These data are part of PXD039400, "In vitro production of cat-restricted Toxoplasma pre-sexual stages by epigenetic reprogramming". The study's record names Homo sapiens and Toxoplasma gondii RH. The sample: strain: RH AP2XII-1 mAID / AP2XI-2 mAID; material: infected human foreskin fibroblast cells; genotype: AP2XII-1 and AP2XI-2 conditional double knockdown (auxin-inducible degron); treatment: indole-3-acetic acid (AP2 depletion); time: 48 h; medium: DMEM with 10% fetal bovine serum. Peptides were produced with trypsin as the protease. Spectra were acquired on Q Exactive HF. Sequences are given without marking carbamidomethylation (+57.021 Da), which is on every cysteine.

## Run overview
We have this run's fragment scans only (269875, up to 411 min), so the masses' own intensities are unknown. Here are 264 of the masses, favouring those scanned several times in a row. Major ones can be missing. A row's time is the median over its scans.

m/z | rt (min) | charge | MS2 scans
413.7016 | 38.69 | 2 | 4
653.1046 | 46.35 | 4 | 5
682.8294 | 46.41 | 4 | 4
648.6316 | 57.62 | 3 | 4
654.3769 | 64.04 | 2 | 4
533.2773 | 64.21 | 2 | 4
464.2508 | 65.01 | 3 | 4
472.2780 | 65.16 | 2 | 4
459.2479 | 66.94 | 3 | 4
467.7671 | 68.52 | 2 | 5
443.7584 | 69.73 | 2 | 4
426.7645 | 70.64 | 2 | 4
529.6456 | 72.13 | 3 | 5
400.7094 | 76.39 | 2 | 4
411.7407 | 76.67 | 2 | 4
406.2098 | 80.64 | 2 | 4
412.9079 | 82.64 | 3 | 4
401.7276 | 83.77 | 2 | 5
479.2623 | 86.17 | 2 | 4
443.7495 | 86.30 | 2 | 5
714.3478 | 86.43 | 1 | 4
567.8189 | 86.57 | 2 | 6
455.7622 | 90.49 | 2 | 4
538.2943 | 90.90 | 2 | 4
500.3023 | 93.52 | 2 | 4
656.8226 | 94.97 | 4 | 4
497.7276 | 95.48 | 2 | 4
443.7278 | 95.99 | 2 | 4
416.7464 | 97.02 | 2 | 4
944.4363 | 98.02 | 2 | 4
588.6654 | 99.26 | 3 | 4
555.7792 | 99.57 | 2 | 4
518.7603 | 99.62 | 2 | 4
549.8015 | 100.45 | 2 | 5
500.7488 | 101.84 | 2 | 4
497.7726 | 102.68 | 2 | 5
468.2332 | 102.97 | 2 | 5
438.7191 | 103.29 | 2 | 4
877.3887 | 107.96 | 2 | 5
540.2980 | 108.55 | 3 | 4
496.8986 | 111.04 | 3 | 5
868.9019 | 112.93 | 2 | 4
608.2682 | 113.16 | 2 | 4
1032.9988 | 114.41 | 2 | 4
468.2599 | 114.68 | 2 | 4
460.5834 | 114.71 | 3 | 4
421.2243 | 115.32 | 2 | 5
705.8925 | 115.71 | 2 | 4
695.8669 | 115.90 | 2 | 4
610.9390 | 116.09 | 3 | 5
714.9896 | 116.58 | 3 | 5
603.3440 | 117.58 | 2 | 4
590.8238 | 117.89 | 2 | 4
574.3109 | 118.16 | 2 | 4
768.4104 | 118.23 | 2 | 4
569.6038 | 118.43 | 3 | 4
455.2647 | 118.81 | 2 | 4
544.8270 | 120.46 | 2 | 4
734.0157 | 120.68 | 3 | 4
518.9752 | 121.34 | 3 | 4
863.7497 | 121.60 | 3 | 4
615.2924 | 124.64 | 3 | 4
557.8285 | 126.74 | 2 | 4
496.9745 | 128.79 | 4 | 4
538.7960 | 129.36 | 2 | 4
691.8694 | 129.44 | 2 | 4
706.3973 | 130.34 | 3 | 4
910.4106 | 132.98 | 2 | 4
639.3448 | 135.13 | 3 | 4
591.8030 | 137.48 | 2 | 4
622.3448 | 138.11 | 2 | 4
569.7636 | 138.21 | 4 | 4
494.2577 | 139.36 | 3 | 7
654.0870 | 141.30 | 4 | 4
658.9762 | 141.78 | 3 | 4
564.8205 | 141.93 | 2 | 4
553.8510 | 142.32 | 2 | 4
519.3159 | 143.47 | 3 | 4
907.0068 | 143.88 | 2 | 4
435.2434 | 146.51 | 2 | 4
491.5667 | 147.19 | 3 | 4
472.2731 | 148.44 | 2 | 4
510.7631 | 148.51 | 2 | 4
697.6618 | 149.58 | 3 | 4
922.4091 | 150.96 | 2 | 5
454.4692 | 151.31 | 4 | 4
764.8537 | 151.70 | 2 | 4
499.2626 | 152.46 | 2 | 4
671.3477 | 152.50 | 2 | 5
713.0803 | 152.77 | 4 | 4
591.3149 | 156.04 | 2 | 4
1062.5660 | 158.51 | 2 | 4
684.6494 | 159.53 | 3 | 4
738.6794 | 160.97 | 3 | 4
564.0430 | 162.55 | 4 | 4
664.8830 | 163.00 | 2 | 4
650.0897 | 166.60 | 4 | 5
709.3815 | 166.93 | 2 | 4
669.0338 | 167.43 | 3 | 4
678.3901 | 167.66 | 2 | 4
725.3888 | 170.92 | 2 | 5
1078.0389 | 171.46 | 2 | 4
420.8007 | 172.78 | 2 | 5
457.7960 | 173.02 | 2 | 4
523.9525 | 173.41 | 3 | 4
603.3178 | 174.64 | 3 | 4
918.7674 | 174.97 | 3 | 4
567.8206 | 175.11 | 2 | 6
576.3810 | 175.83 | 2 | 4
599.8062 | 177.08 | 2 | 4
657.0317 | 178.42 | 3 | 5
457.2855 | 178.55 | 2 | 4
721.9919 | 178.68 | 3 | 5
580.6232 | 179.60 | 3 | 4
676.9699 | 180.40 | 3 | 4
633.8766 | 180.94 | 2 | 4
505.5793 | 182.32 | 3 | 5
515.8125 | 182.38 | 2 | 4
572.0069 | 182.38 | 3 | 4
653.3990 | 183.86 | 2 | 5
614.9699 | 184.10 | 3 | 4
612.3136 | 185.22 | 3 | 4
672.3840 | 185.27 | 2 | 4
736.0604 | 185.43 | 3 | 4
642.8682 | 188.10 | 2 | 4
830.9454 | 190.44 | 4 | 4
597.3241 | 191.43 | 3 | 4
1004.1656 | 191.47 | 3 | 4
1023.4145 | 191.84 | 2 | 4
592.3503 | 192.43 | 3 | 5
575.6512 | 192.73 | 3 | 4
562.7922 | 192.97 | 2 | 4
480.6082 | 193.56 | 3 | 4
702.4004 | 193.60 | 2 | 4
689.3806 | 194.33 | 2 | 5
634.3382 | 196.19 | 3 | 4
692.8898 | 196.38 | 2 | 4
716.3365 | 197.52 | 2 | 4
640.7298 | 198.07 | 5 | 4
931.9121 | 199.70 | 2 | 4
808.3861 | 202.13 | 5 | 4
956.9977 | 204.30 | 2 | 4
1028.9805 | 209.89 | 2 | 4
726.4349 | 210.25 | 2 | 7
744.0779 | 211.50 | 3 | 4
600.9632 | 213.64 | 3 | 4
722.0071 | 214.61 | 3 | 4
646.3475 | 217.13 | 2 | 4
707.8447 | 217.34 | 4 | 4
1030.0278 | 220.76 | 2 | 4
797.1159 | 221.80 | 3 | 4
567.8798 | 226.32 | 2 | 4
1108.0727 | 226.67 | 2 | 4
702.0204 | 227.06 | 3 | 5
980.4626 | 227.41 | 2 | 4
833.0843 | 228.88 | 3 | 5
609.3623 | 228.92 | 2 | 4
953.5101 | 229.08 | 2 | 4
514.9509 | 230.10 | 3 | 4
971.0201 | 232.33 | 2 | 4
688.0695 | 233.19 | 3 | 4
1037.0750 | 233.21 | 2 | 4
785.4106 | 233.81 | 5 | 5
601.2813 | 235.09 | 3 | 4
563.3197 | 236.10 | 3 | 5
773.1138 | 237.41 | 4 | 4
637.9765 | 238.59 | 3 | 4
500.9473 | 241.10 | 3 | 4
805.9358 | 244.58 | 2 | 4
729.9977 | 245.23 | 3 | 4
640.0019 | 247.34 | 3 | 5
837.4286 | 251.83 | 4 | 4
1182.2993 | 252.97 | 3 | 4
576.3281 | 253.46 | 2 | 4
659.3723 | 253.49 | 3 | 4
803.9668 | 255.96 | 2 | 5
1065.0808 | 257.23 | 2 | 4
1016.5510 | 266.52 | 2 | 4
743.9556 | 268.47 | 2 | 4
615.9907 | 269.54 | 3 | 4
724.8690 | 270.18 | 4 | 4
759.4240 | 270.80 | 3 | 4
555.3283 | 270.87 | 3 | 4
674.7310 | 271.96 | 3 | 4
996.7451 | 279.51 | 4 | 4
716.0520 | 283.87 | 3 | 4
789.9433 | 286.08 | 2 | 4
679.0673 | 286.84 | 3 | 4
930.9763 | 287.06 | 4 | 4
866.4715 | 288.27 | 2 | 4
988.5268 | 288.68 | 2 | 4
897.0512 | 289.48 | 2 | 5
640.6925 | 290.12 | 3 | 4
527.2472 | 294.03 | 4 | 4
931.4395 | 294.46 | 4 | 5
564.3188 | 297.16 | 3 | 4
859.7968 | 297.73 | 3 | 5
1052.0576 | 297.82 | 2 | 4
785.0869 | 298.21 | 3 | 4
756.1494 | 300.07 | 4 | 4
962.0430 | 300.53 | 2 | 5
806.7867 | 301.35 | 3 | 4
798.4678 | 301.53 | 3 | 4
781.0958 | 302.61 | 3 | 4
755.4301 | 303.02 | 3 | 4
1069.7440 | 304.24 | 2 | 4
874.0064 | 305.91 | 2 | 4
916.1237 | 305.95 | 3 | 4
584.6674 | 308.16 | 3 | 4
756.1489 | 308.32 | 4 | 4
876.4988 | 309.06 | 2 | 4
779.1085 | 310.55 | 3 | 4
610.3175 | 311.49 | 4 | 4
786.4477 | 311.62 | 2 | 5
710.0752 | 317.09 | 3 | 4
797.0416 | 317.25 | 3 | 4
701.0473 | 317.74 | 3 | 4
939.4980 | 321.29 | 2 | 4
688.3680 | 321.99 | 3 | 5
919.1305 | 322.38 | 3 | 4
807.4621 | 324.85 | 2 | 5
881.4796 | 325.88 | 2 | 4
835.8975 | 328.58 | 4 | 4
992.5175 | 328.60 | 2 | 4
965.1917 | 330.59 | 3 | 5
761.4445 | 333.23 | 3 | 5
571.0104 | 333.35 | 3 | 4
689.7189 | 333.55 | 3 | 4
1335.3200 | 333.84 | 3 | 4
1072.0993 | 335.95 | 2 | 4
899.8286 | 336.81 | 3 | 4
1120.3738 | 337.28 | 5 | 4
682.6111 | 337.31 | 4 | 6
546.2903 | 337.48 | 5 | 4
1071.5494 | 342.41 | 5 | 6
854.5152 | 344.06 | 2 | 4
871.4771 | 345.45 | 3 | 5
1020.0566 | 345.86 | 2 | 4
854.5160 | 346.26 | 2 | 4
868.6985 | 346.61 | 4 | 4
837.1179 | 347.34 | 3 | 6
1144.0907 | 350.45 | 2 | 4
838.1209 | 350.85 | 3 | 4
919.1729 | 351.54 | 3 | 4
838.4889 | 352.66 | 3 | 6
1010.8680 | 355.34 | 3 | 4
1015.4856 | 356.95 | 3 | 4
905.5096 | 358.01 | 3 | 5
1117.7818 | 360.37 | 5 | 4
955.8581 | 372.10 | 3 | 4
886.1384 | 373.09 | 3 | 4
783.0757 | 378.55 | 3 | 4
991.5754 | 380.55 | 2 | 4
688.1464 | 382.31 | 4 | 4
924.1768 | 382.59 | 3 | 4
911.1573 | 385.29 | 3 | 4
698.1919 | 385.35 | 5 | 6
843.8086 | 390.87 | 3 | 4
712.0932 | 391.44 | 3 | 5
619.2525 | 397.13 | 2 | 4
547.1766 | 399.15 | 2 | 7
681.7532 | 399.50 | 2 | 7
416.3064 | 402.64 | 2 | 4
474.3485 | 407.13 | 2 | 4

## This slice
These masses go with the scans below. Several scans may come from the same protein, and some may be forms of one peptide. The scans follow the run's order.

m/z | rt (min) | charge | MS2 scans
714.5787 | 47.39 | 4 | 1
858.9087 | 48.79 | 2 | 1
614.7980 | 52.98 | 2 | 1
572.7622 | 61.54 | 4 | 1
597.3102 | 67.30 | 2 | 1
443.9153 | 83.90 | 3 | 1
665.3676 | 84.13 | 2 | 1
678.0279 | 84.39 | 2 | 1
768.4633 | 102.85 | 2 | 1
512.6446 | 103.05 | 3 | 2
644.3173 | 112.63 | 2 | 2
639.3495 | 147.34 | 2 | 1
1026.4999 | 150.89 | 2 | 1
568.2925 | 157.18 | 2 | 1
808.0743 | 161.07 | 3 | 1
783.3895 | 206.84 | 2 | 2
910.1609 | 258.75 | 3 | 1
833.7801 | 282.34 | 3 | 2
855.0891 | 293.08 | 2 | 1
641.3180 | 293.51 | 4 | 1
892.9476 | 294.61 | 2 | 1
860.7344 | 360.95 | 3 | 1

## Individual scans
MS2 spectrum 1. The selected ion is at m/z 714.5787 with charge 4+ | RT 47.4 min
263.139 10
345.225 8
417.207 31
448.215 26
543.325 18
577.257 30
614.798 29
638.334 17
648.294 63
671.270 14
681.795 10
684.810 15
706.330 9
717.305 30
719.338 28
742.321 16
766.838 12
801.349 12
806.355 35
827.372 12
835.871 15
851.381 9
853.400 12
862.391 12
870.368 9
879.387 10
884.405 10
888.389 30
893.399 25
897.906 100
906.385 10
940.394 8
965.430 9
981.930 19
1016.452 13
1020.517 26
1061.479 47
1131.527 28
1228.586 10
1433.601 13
Assigned peaks: 448.215 [y_4+]; 577.257 [y_5+]; 648.294 [y_6+]; 719.338 [y_7+]; 806.355 [y_8+]; 893.399 [y_9+]; 1061.479 [y_11+]; 263.139 [b_2+]; 862.391 [b_18++]; 897.906 [b_19++]; 1016.452 [b_22-H2O++]
Leading candidate: VYVPAHDGAGSSAESHSAAPASSAAEGESR [highly likely]

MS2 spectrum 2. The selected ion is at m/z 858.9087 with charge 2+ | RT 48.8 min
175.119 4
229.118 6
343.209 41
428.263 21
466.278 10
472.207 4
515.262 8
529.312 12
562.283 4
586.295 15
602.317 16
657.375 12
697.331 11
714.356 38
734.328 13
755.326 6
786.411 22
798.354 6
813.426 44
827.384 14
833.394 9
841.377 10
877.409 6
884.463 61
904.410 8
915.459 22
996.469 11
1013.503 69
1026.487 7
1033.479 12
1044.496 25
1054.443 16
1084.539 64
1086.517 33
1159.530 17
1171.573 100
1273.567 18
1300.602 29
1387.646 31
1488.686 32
Assigned peaks: 175.119 [y_1+]; 343.209 [y_3+]; 515.262 [y_5+]; 586.295 [y_6+]; 714.356 [y_7+]; 813.426 [y_8+]; 884.463 [y_9+]; 1013.503 [y_10+]; 1084.539 [y_11+]; 1171.573 [y_12+]; 1300.602 [y_13+]; 1387.646 [y_14+]; 1488.686 [y_15+]; 229.118 [b_2+]; 697.331 [y_7-NH3+]; 996.469 [y_10-NH3+]
Leading candidate: VETSESAEAVQAGDPAR [almost certain]

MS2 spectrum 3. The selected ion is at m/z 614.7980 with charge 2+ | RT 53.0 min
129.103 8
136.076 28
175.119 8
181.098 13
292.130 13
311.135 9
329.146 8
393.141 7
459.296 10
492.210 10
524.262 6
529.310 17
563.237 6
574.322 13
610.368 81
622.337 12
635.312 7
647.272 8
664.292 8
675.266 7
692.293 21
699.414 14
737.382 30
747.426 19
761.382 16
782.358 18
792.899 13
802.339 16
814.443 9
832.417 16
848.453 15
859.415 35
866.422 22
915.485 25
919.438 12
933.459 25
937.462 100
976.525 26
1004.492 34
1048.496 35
Assigned peaks: 459.296 [y_4+]; 574.322 [y_5+]; 737.382 [y_6+]; 866.422 [y_7+]; 937.462 [y_8+]; 292.130 [b_2+]; 492.210 [b_4+]; 129.103 [y_1-H2O+]; 919.438 [y_8-H2O+]; 1048.496 [y_9-NH3+]; 524.262 [y_9-H2O++]; 311.135 [internal QAE-H2O]; 329.146 [internal QAE]; 393.141 [internal YDN]; 136.076 [imm(Y)]
Leading candidate: YQAEYDNVVK [almost certain]

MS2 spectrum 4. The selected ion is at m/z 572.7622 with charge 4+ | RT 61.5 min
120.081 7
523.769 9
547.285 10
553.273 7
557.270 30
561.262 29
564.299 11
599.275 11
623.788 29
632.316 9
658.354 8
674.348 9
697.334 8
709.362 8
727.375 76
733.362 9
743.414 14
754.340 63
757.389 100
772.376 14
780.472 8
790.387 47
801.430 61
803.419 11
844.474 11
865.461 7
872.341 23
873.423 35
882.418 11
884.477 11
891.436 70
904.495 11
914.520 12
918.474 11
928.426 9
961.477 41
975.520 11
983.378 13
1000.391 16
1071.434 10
Assigned peaks: 557.270 [y_5+]; 727.375 [y_7+]; 961.477 [y_9+]; 1071.434 [b_9+]; 709.362 [y_7-H2O+]; 120.081 [imm(F)]
Leading candidate: AQCSVHCLDQQSFGLSEGHK [about even]

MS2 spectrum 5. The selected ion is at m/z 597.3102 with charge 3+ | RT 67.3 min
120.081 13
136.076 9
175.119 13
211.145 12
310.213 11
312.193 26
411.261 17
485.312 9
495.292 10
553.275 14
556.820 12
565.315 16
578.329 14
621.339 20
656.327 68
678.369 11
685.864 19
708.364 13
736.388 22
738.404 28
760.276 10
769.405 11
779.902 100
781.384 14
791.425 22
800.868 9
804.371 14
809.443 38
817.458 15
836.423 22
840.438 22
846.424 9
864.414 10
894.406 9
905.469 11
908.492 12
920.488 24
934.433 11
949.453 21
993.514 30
Assigned peaks: 175.119 [y_1+]; 738.404 [y_8+]; 809.443 [y_9+]; 791.425 [y_17++]; 553.275 [b_6+]; 781.384 [b_8+]
Leading candidate: HASGTVLDTVAGGGHLAAR [highly likely]

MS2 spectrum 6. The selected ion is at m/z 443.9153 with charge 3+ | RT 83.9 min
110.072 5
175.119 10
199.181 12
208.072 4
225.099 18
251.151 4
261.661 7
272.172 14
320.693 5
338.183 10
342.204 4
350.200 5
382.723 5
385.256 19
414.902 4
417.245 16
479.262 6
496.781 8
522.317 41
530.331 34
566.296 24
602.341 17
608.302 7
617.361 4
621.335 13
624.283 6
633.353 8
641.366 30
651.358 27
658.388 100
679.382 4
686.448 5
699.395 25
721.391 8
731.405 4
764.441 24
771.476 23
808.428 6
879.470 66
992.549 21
Assigned peaks: 175.119 [y_1+]; 272.172 [y_2+]; 385.256 [y_3+]; 522.317 [y_4+]; 261.661 [y_4++]; 651.358 [y_5+]; 764.441 [y_6+]; 382.723 [y_6++]; 879.470 [y_7+]; 992.549 [y_8+]; 496.781 [y_8++]; 414.902 [y_10+++]; 225.099 [b_2+]; 338.183 [b_3+]; 566.296 [b_5+]; 679.382 [b_6+]; 808.428 [b_7+]; 633.353 [y_5-H2O+]; 251.151 [internal HI]; 342.204 [internal ILD]; 479.262 [internal HILD]; 110.072 [imm(H)]
Leading candidate: SHILDIEHLPR [almost certain]
Another precursor seems to contribute: LLQIIER, 2+, precursor 442.78. Ions: 417.245 [y_3+]; 530.331 [y_4+]; 658.388 [y_5+]; 771.476 [y_6+]

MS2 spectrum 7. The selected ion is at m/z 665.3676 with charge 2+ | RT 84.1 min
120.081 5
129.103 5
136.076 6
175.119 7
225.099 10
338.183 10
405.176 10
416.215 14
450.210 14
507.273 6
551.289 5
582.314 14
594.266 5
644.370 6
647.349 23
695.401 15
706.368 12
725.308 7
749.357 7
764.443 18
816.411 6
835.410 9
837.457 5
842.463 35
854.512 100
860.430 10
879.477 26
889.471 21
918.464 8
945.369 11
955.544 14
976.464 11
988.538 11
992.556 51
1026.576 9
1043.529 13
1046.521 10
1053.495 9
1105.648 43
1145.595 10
The same neutral mass as scan 6, at another charge and at about the same time. The peaks in common include that scan's b_2+, b_3+, y_1+, y_6+, y_7+ and y_8+.
Assigned peaks: 175.119 [y_1+]; 764.443 [y_6+]; 879.477 [y_7+]; 992.556 [y_8+]; 1105.648 [y_9+]; 225.099 [b_2+]; 338.183 [b_3+]
Leading candidate: SHILDIEHLPR [almost certain]

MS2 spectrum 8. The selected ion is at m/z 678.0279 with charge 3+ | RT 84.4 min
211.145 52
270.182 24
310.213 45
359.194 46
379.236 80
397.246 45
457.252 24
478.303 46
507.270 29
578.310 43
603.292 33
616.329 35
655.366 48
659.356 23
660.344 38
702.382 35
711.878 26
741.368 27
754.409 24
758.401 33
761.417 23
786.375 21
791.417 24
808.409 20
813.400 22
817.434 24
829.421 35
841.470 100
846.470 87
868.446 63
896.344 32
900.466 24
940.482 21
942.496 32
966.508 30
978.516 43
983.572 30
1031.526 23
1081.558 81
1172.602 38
Assigned peaks: 457.252 [y_4+]; 841.470 [y_7+]; 978.516 [y_8+]; 1172.602 [y_10+]; 711.878 [y_12++]; 761.417 [y_13++]; 846.470 [y_15++]; 900.466 [b_9-NH3+]; 270.182 [internal GLV]
Leading candidate: NPEGLVLHGHHWVVPNAR [highly likely]

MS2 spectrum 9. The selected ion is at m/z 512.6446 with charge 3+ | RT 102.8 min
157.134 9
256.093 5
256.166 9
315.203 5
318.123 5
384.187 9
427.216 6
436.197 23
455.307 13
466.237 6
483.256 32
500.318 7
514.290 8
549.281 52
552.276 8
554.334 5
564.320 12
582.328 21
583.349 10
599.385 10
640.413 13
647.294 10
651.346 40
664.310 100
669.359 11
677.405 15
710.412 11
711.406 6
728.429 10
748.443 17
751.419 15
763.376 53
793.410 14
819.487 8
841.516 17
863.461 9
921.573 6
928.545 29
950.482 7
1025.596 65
Assigned peaks: 315.203 [y_3+]; 500.318 [y_5+]; 599.385 [y_6+]; 728.429 [y_7+]; 841.516 [y_8+]; 928.545 [y_9+]; 1025.596 [y_10+]; 256.166 [b_3+]; 710.412 [y_7-H2O+]; 711.406 [y_7-NH3+]; 677.405 [b_8-H2O+]; 157.134 [a_2+]; 427.216 [internal PSLE]
Leading candidate: ALAALAPSLEVGKPAK [almost certain]

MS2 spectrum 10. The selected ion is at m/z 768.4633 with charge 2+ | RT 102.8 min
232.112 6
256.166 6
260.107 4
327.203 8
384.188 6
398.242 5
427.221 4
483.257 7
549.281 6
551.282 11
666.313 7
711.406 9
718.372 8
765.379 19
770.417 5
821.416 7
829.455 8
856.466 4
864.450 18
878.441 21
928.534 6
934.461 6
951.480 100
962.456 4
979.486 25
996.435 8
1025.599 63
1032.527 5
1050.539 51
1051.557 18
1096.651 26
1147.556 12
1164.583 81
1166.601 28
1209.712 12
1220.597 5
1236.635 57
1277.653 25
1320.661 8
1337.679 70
The same neutral mass as scan 9, at another charge and at about the same time. The peaks in common include that scan's b_3+, y_9+ and y_10+.
Assigned peaks: 928.534 [y_9+]; 1025.599 [y_10+]; 1096.651 [y_11+]; 1209.712 [y_12+]; 256.166 [b_3+]; 327.203 [b_4+]; 711.406 [y_7-NH3+]
Leading candidate: ALAALAPSLEVGKPAK [highly likely]
Another precursor seems to contribute: CVINATGPFTDSVR, 2+, precursor 768.88. Ions: 260.107 [b_2+]; 821.416 [y_7+]; 878.441 [y_8+]; 979.486 [y_9+]; 1277.653 [y_12+]

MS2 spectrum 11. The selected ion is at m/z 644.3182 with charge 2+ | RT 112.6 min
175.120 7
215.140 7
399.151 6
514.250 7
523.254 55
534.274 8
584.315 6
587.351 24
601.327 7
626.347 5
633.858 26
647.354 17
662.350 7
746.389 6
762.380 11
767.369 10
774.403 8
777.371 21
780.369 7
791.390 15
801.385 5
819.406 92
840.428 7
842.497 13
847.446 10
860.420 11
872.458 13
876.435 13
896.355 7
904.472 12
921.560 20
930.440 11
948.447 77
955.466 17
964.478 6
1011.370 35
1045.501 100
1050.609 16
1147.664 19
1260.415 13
Assigned peaks: 175.120 [y_1+]; 534.274 [y_4+]; 647.354 [y_5+]; 762.380 [y_6+]; 819.406 [y_7+]; 948.447 [y_8+]; 1045.501 [y_9+]; 523.254 [y_9++]; 930.440 [y_8-H2O+]; 514.250 [y_9-H2O++]; 215.140 [a_2+]; 399.151 [internal PEGD]
Leading candidate: ELPEGDLLMDR [almost certain]

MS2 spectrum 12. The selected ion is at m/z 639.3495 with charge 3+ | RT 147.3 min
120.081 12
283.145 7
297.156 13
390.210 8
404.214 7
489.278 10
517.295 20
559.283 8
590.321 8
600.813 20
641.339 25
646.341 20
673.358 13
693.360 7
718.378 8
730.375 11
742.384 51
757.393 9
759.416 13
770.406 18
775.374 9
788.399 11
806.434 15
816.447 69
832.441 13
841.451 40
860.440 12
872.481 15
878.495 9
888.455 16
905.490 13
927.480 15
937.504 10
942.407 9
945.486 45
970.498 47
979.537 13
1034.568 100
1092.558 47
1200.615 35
Assigned peaks: 832.441 [y_7+]; 1200.615 [y_11+]; 600.813 [y_11++]; 730.375 [y_14++]
Leading candidate: DLLISATPDGVKEDLTAR isolated at M+2 [about even]

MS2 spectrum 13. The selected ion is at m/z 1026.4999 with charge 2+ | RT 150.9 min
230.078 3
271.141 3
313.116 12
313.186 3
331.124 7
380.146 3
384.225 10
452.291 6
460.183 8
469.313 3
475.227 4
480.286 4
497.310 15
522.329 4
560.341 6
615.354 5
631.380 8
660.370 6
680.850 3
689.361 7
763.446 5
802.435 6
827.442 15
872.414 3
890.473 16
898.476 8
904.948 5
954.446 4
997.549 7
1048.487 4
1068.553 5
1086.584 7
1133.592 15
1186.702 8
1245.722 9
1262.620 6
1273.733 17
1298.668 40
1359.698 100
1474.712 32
Assigned peaks: 560.341 [y_6+]; 631.380 [y_7+]; 890.473 [y_9+]; 1133.592 [y_12+]; 1262.620 [y_13+]; 1359.698 [y_14+]; 1474.712 [y_15+]; 230.078 [b_2+]; 331.124 [b_3+]; 313.116 [b_3-H2O+]; 460.183 [b_4-H2O+]
Leading candidate: NDTFVDPEGSVCVAATLGAK isolated at M+1 [highly likely]

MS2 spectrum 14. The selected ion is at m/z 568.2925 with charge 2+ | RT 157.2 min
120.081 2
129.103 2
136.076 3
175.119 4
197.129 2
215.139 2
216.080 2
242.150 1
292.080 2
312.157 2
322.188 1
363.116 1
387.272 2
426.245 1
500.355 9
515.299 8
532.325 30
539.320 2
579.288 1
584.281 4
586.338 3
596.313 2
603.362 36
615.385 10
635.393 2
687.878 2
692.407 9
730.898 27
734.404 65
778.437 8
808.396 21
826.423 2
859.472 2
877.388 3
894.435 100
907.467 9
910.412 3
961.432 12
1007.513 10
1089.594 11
Assigned peaks: 175.119 [y_1+]; 322.188 [y_2+]; 532.325 [y_4+]; 603.362 [y_5+]; 734.404 [y_6+]; 894.435 [y_7+]; 1007.513 [y_8+]; 242.150 [b_3+]; 515.299 [y_4-NH3+]; 586.338 [y_5-NH3+]; 292.080 [internal CM]; 363.116 [internal CMA]; 120.081 [imm(F)]
Leading candidate: GAICMAPLFR [almost certain]
Another precursor seems to contribute: EISQRPDVYDLLVR, 3+, precursor 568.31. Ions: 387.272 [y_3+]; 500.355 [y_4+]; 615.385 [y_5+]; 1089.594 [y_9+]

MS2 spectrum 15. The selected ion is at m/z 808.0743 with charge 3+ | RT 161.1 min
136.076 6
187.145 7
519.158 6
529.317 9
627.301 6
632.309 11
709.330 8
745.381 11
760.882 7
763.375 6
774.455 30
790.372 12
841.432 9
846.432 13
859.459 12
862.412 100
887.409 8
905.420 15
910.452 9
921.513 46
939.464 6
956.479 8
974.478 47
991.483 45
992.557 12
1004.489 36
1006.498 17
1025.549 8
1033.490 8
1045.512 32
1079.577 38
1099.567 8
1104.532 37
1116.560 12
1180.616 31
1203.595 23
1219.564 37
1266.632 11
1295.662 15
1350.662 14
Assigned peaks: 529.317 [y_4+]; 745.381 [y_6+]; 846.432 [y_7+]; 974.478 [y_8+]; 1045.512 [y_9+]; 1116.560 [y_10+]; 1203.595 [y_11+]; 1350.662 [y_12+]; 760.882 [y_14++]; 1004.489 [y_19++]; 1104.532 [y_21++]; 956.479 [y_8-H2O+]; 187.145 [a_2+]
Leading candidate: TLEAGTLESGLFSAAQTSEPERK [almost certain]

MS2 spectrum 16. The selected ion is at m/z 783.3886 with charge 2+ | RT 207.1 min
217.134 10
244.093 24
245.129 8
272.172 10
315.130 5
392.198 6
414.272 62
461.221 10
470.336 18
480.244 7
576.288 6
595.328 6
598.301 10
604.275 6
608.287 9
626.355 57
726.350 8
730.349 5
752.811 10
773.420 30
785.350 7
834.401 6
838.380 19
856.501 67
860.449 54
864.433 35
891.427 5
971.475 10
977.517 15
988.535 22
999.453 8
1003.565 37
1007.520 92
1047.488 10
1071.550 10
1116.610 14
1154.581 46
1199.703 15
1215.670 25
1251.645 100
Assigned peaks: 414.272 [y_4+]; 626.355 [y_6+]; 773.420 [y_7+]; 860.449 [y_8+]; 1007.520 [y_9+]; 1154.581 [y_10+]; 1251.645 [y_11+]; 244.093 [b_2+]; 315.130 [b_3+]; 217.134 [internal PF-CO]; 245.129 [internal PF]; 392.198 [internal PFF]; 480.244 [internal PDPAV]
Leading candidate: DQAPFFSFPDPAVK [almost certain]

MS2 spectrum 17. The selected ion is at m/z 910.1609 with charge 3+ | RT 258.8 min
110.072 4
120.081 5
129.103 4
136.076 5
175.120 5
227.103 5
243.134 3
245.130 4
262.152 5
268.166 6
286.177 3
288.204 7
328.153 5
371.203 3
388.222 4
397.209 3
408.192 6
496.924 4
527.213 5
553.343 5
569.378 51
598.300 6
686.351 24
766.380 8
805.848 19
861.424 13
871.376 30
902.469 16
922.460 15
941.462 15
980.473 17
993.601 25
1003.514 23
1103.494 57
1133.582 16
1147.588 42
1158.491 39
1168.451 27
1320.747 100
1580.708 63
Assigned peaks: 371.203 [y_3+]; 993.601 [y_9+]; 1320.747 [y_12+]; 902.469 [b_8+]; 129.103 [y_1-H2O+]; 328.153 [b_3-NH3+]; 408.192 [internal YPF]; 110.072 [imm(H)]; 120.081 [imm(F)]; 136.076 [imm(Y)]
Leading candidate: TKDSPLPYPFYVPETPSLLIVHSK [about even]

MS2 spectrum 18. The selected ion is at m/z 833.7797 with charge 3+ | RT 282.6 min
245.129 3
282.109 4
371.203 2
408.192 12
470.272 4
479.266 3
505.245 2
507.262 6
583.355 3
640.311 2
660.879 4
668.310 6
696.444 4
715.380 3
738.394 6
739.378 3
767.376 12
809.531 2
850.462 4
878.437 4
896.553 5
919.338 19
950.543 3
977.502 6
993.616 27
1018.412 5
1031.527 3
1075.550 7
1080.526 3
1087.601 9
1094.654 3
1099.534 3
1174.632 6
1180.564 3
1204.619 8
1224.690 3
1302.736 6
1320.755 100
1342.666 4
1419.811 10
Assigned peaks: 371.203 [y_3+]; 470.272 [y_4+]; 583.355 [y_5+]; 696.444 [y_6+]; 809.531 [y_7+]; 896.553 [y_8+]; 993.616 [y_9+]; 1094.654 [y_10+]; 1320.755 [y_12+]; 660.879 [y_12++]; 1419.811 [y_13+]; 1302.736 [y_12-H2O+]; 282.109 [b_3-H2O+]; 245.129 [internal PF]; 408.192 [internal YPF]; 505.245 [internal PYPF]; 507.262 [internal PFYV]; 668.310 [internal PYPFY]; 715.380 [internal PLPYPF]; 767.376 [internal PYPFYV]
Leading candidate: DSPLPYPFYVPETPSLLIVHSK [highly likely]

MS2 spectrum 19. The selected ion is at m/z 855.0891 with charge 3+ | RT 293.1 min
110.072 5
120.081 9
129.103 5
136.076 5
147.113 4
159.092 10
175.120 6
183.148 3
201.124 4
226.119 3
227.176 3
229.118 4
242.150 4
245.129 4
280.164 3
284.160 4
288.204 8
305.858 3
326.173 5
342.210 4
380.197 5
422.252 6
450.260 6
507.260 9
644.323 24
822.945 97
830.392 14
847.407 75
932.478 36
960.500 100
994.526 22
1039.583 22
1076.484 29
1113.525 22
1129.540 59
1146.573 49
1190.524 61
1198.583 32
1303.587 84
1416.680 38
Assigned peaks: 147.113 [y_1+]; 507.260 [y_4+]; 644.323 [y_5+]; 830.392 [y_6+]; 1190.524 [y_9+]; 1303.587 [y_10+]; 1416.680 [y_11+]; 847.407 [b_8+]; 960.500 [b_9+]; 1146.573 [b_10+]; 129.103 [y_1-H2O+]; 245.129 [y_4-H2O++]; 1129.540 [b_10-NH3+]; 201.124 [internal LS]; 227.176 [internal LL]; 229.118 [internal LD]; 110.072 [imm(H)]; 159.092 [imm(W)]
Leading candidate: VVNHPDANLWLLDNMWHCLSK isolated at M+1 [highly likely]

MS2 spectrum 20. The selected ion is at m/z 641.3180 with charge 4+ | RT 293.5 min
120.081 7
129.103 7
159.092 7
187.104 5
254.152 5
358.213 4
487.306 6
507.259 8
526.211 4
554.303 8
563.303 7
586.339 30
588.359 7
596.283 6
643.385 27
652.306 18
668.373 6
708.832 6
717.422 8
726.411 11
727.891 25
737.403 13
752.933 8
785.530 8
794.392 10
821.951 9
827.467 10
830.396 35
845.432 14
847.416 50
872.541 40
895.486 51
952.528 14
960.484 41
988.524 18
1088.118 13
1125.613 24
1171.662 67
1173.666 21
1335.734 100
Assigned peaks: 507.259 [y_4+]; 830.396 [y_6+]; 652.306 [y_10++]; 708.832 [y_11++]; 847.416 [b_8+]; 960.484 [b_9+]; 129.103 [y_1-H2O+]; 159.092 [imm(W)]
Leading candidate: VVNHPDANLWLLDNMWHCLSK [highly likely]

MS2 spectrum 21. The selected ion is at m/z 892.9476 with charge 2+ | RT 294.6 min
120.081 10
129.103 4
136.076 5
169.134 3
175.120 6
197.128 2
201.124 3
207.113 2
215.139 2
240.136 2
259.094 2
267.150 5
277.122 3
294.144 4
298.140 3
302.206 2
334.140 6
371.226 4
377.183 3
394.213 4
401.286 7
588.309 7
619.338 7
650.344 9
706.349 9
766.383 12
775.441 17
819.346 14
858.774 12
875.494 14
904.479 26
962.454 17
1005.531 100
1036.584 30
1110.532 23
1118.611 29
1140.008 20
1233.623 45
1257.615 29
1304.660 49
Assigned peaks: 175.120 [y_1+]; 401.286 [y_3+]; 775.441 [y_7+]; 904.479 [y_8+]; 1005.531 [y_9+]; 1118.611 [y_10+]; 1233.623 [y_11+]; 1304.660 [y_12+]; 334.140 [b_3+]; 197.128 [internal LT-H2O]; 215.139 [internal LT]; 277.122 [internal EF]; 120.081 [imm(F)]
Leading candidate: GEFFADLTESTADLLR [highly likely]

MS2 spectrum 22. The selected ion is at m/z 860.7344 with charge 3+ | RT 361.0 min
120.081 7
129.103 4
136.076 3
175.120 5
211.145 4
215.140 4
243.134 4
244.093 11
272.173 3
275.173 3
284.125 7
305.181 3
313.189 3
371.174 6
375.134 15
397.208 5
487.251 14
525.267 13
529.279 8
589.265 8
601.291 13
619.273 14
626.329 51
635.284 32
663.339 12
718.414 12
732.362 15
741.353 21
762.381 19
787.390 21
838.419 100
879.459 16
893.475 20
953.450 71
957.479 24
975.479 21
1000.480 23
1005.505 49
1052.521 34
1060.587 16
Assigned peaks: 305.181 [y_3+]; 741.353 [y_6+]; 838.419 [y_7+]; 953.450 [y_8+]; 1052.521 [y_9+]; 244.093 [b_2+]; 375.134 [b_3+]; 129.103 [y_1-H2O+]; 371.174 [internal PLC]; 635.284 [internal PFFQD]; 120.081 [imm(F)]; 136.076 [imm(Y)]
Leading candidate: NEMYPFFQDLIEVDPLCYTGK isolated at M+1 [highly likely]

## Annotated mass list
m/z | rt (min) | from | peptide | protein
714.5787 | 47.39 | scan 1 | VYVPAHDGAGSSAESHSAAPASSAAEGESR | Putative vacuolar protein sorting-associated protein (V4YN30)
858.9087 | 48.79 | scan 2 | VETSESAEAVQAGDPAR | Regulator of chromosome condensation (RCC1) repeat-containing protein (B6KHC1)
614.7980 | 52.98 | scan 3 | YQAEYDNVVK | Phospholipase (A0A7J6KCV1)
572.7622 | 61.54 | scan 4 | AQCSVHCLDQQSFGLSEGHK (uncertain) | Phospholipase (A0A7J6KCV1), if the peptide is right
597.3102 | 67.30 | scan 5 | HASGTVLDTVAGGGHLAAR | Regulator of chromosome condensation (RCC1) repeat-containing protein (B6KHC1)
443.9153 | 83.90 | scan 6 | SHILDIEHLPR | Phospholipase (A0A7J6KCV1)
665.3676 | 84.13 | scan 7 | SHILDIEHLPR | Phospholipase (A0A7J6KCV1)
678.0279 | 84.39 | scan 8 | NPEGLVLHGHHWVVPNAR | Phospholipase (A0A7J6KCV1)
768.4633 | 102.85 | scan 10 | ALAALAPSLEVGKPAK | Phospholipase (A0A7J6KCV1)
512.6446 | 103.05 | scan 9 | ALAALAPSLEVGKPAK | Phospholipase (A0A7J6KCV1)
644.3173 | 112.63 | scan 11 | ELPEGDLLMDR | Phospholipase (A0A7J6KCV1)
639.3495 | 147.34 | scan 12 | DLLISATPDGVKEDLTAR isolated at M+2 (only a guess) | TLD domain-containing protein (B9Q7B5), if the peptide is right
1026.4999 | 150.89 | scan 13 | NDTFVDPEGSVCVAATLGAK isolated at M+1 | Phospholipase (A0A7J6KCV1)
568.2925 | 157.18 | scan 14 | GAICMAPLFR | Phospholipase (A0A7J6KCV1)
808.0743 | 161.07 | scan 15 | TLEAGTLESGLFSAAQTSEPERK | TLD domain-containing protein (B9Q7B5)
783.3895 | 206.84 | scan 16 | DQAPFFSFPDPAVK | Phospholipase (A0A7J6KCV1)
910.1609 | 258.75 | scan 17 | TKDSPLPYPFYVPETPSLLIVHSK (uncertain) | Phospholipase (A0A7J6KCV1), if the peptide is right
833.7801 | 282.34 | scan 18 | DSPLPYPFYVPETPSLLIVHSK | Phospholipase (A0A7J6KCV1)
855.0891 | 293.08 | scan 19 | VVNHPDANLWLLDNMWHCLSK isolated at M+1 | Phospholipase (A0A7J6KCV1)
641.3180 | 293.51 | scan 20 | VVNHPDANLWLLDNMWHCLSK | Phospholipase (A0A7J6KCV1)
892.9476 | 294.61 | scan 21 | GEFFADLTESTADLLR | TLD domain-containing protein (B9Q7B5)
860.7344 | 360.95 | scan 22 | NEMYPFFQDLIEVDPLCYTGK isolated at M+1 | Phospholipase (A0A7J6KCV1)

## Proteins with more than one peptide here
- Scans 2 and 5: 2 peptides of Regulator of chromosome condensation (RCC1) repeat-containing protein (BN1205_002780, B6KHC1, Toxoplasma gondii). These scans cover residues 338-354 and 610-628 of its 725 residues.
- Scans 3, 6, 7, 8, 9, 10, 11, 13, 14, 16, 18, 19, 20 and 22: 11 peptides of Phospholipase (TGRH88_017780, A0A7J6KCV1, Toxoplasma gondii). These scans cover residues 47-64, 129-139, 207-216, 233-269, 287-300, 303-344, 355-364 and 368-399 of its 582 residues. Scans 4 and 17 may belong here too.
- Scans 15 and 21: 2 peptides of TLD domain-containing protein (BN1205_059940, B9Q7B5, Toxoplasma gondii). These scans cover residues 706-721 and 1125-1147 of its 2195 residues. Scan 12 may belong here too.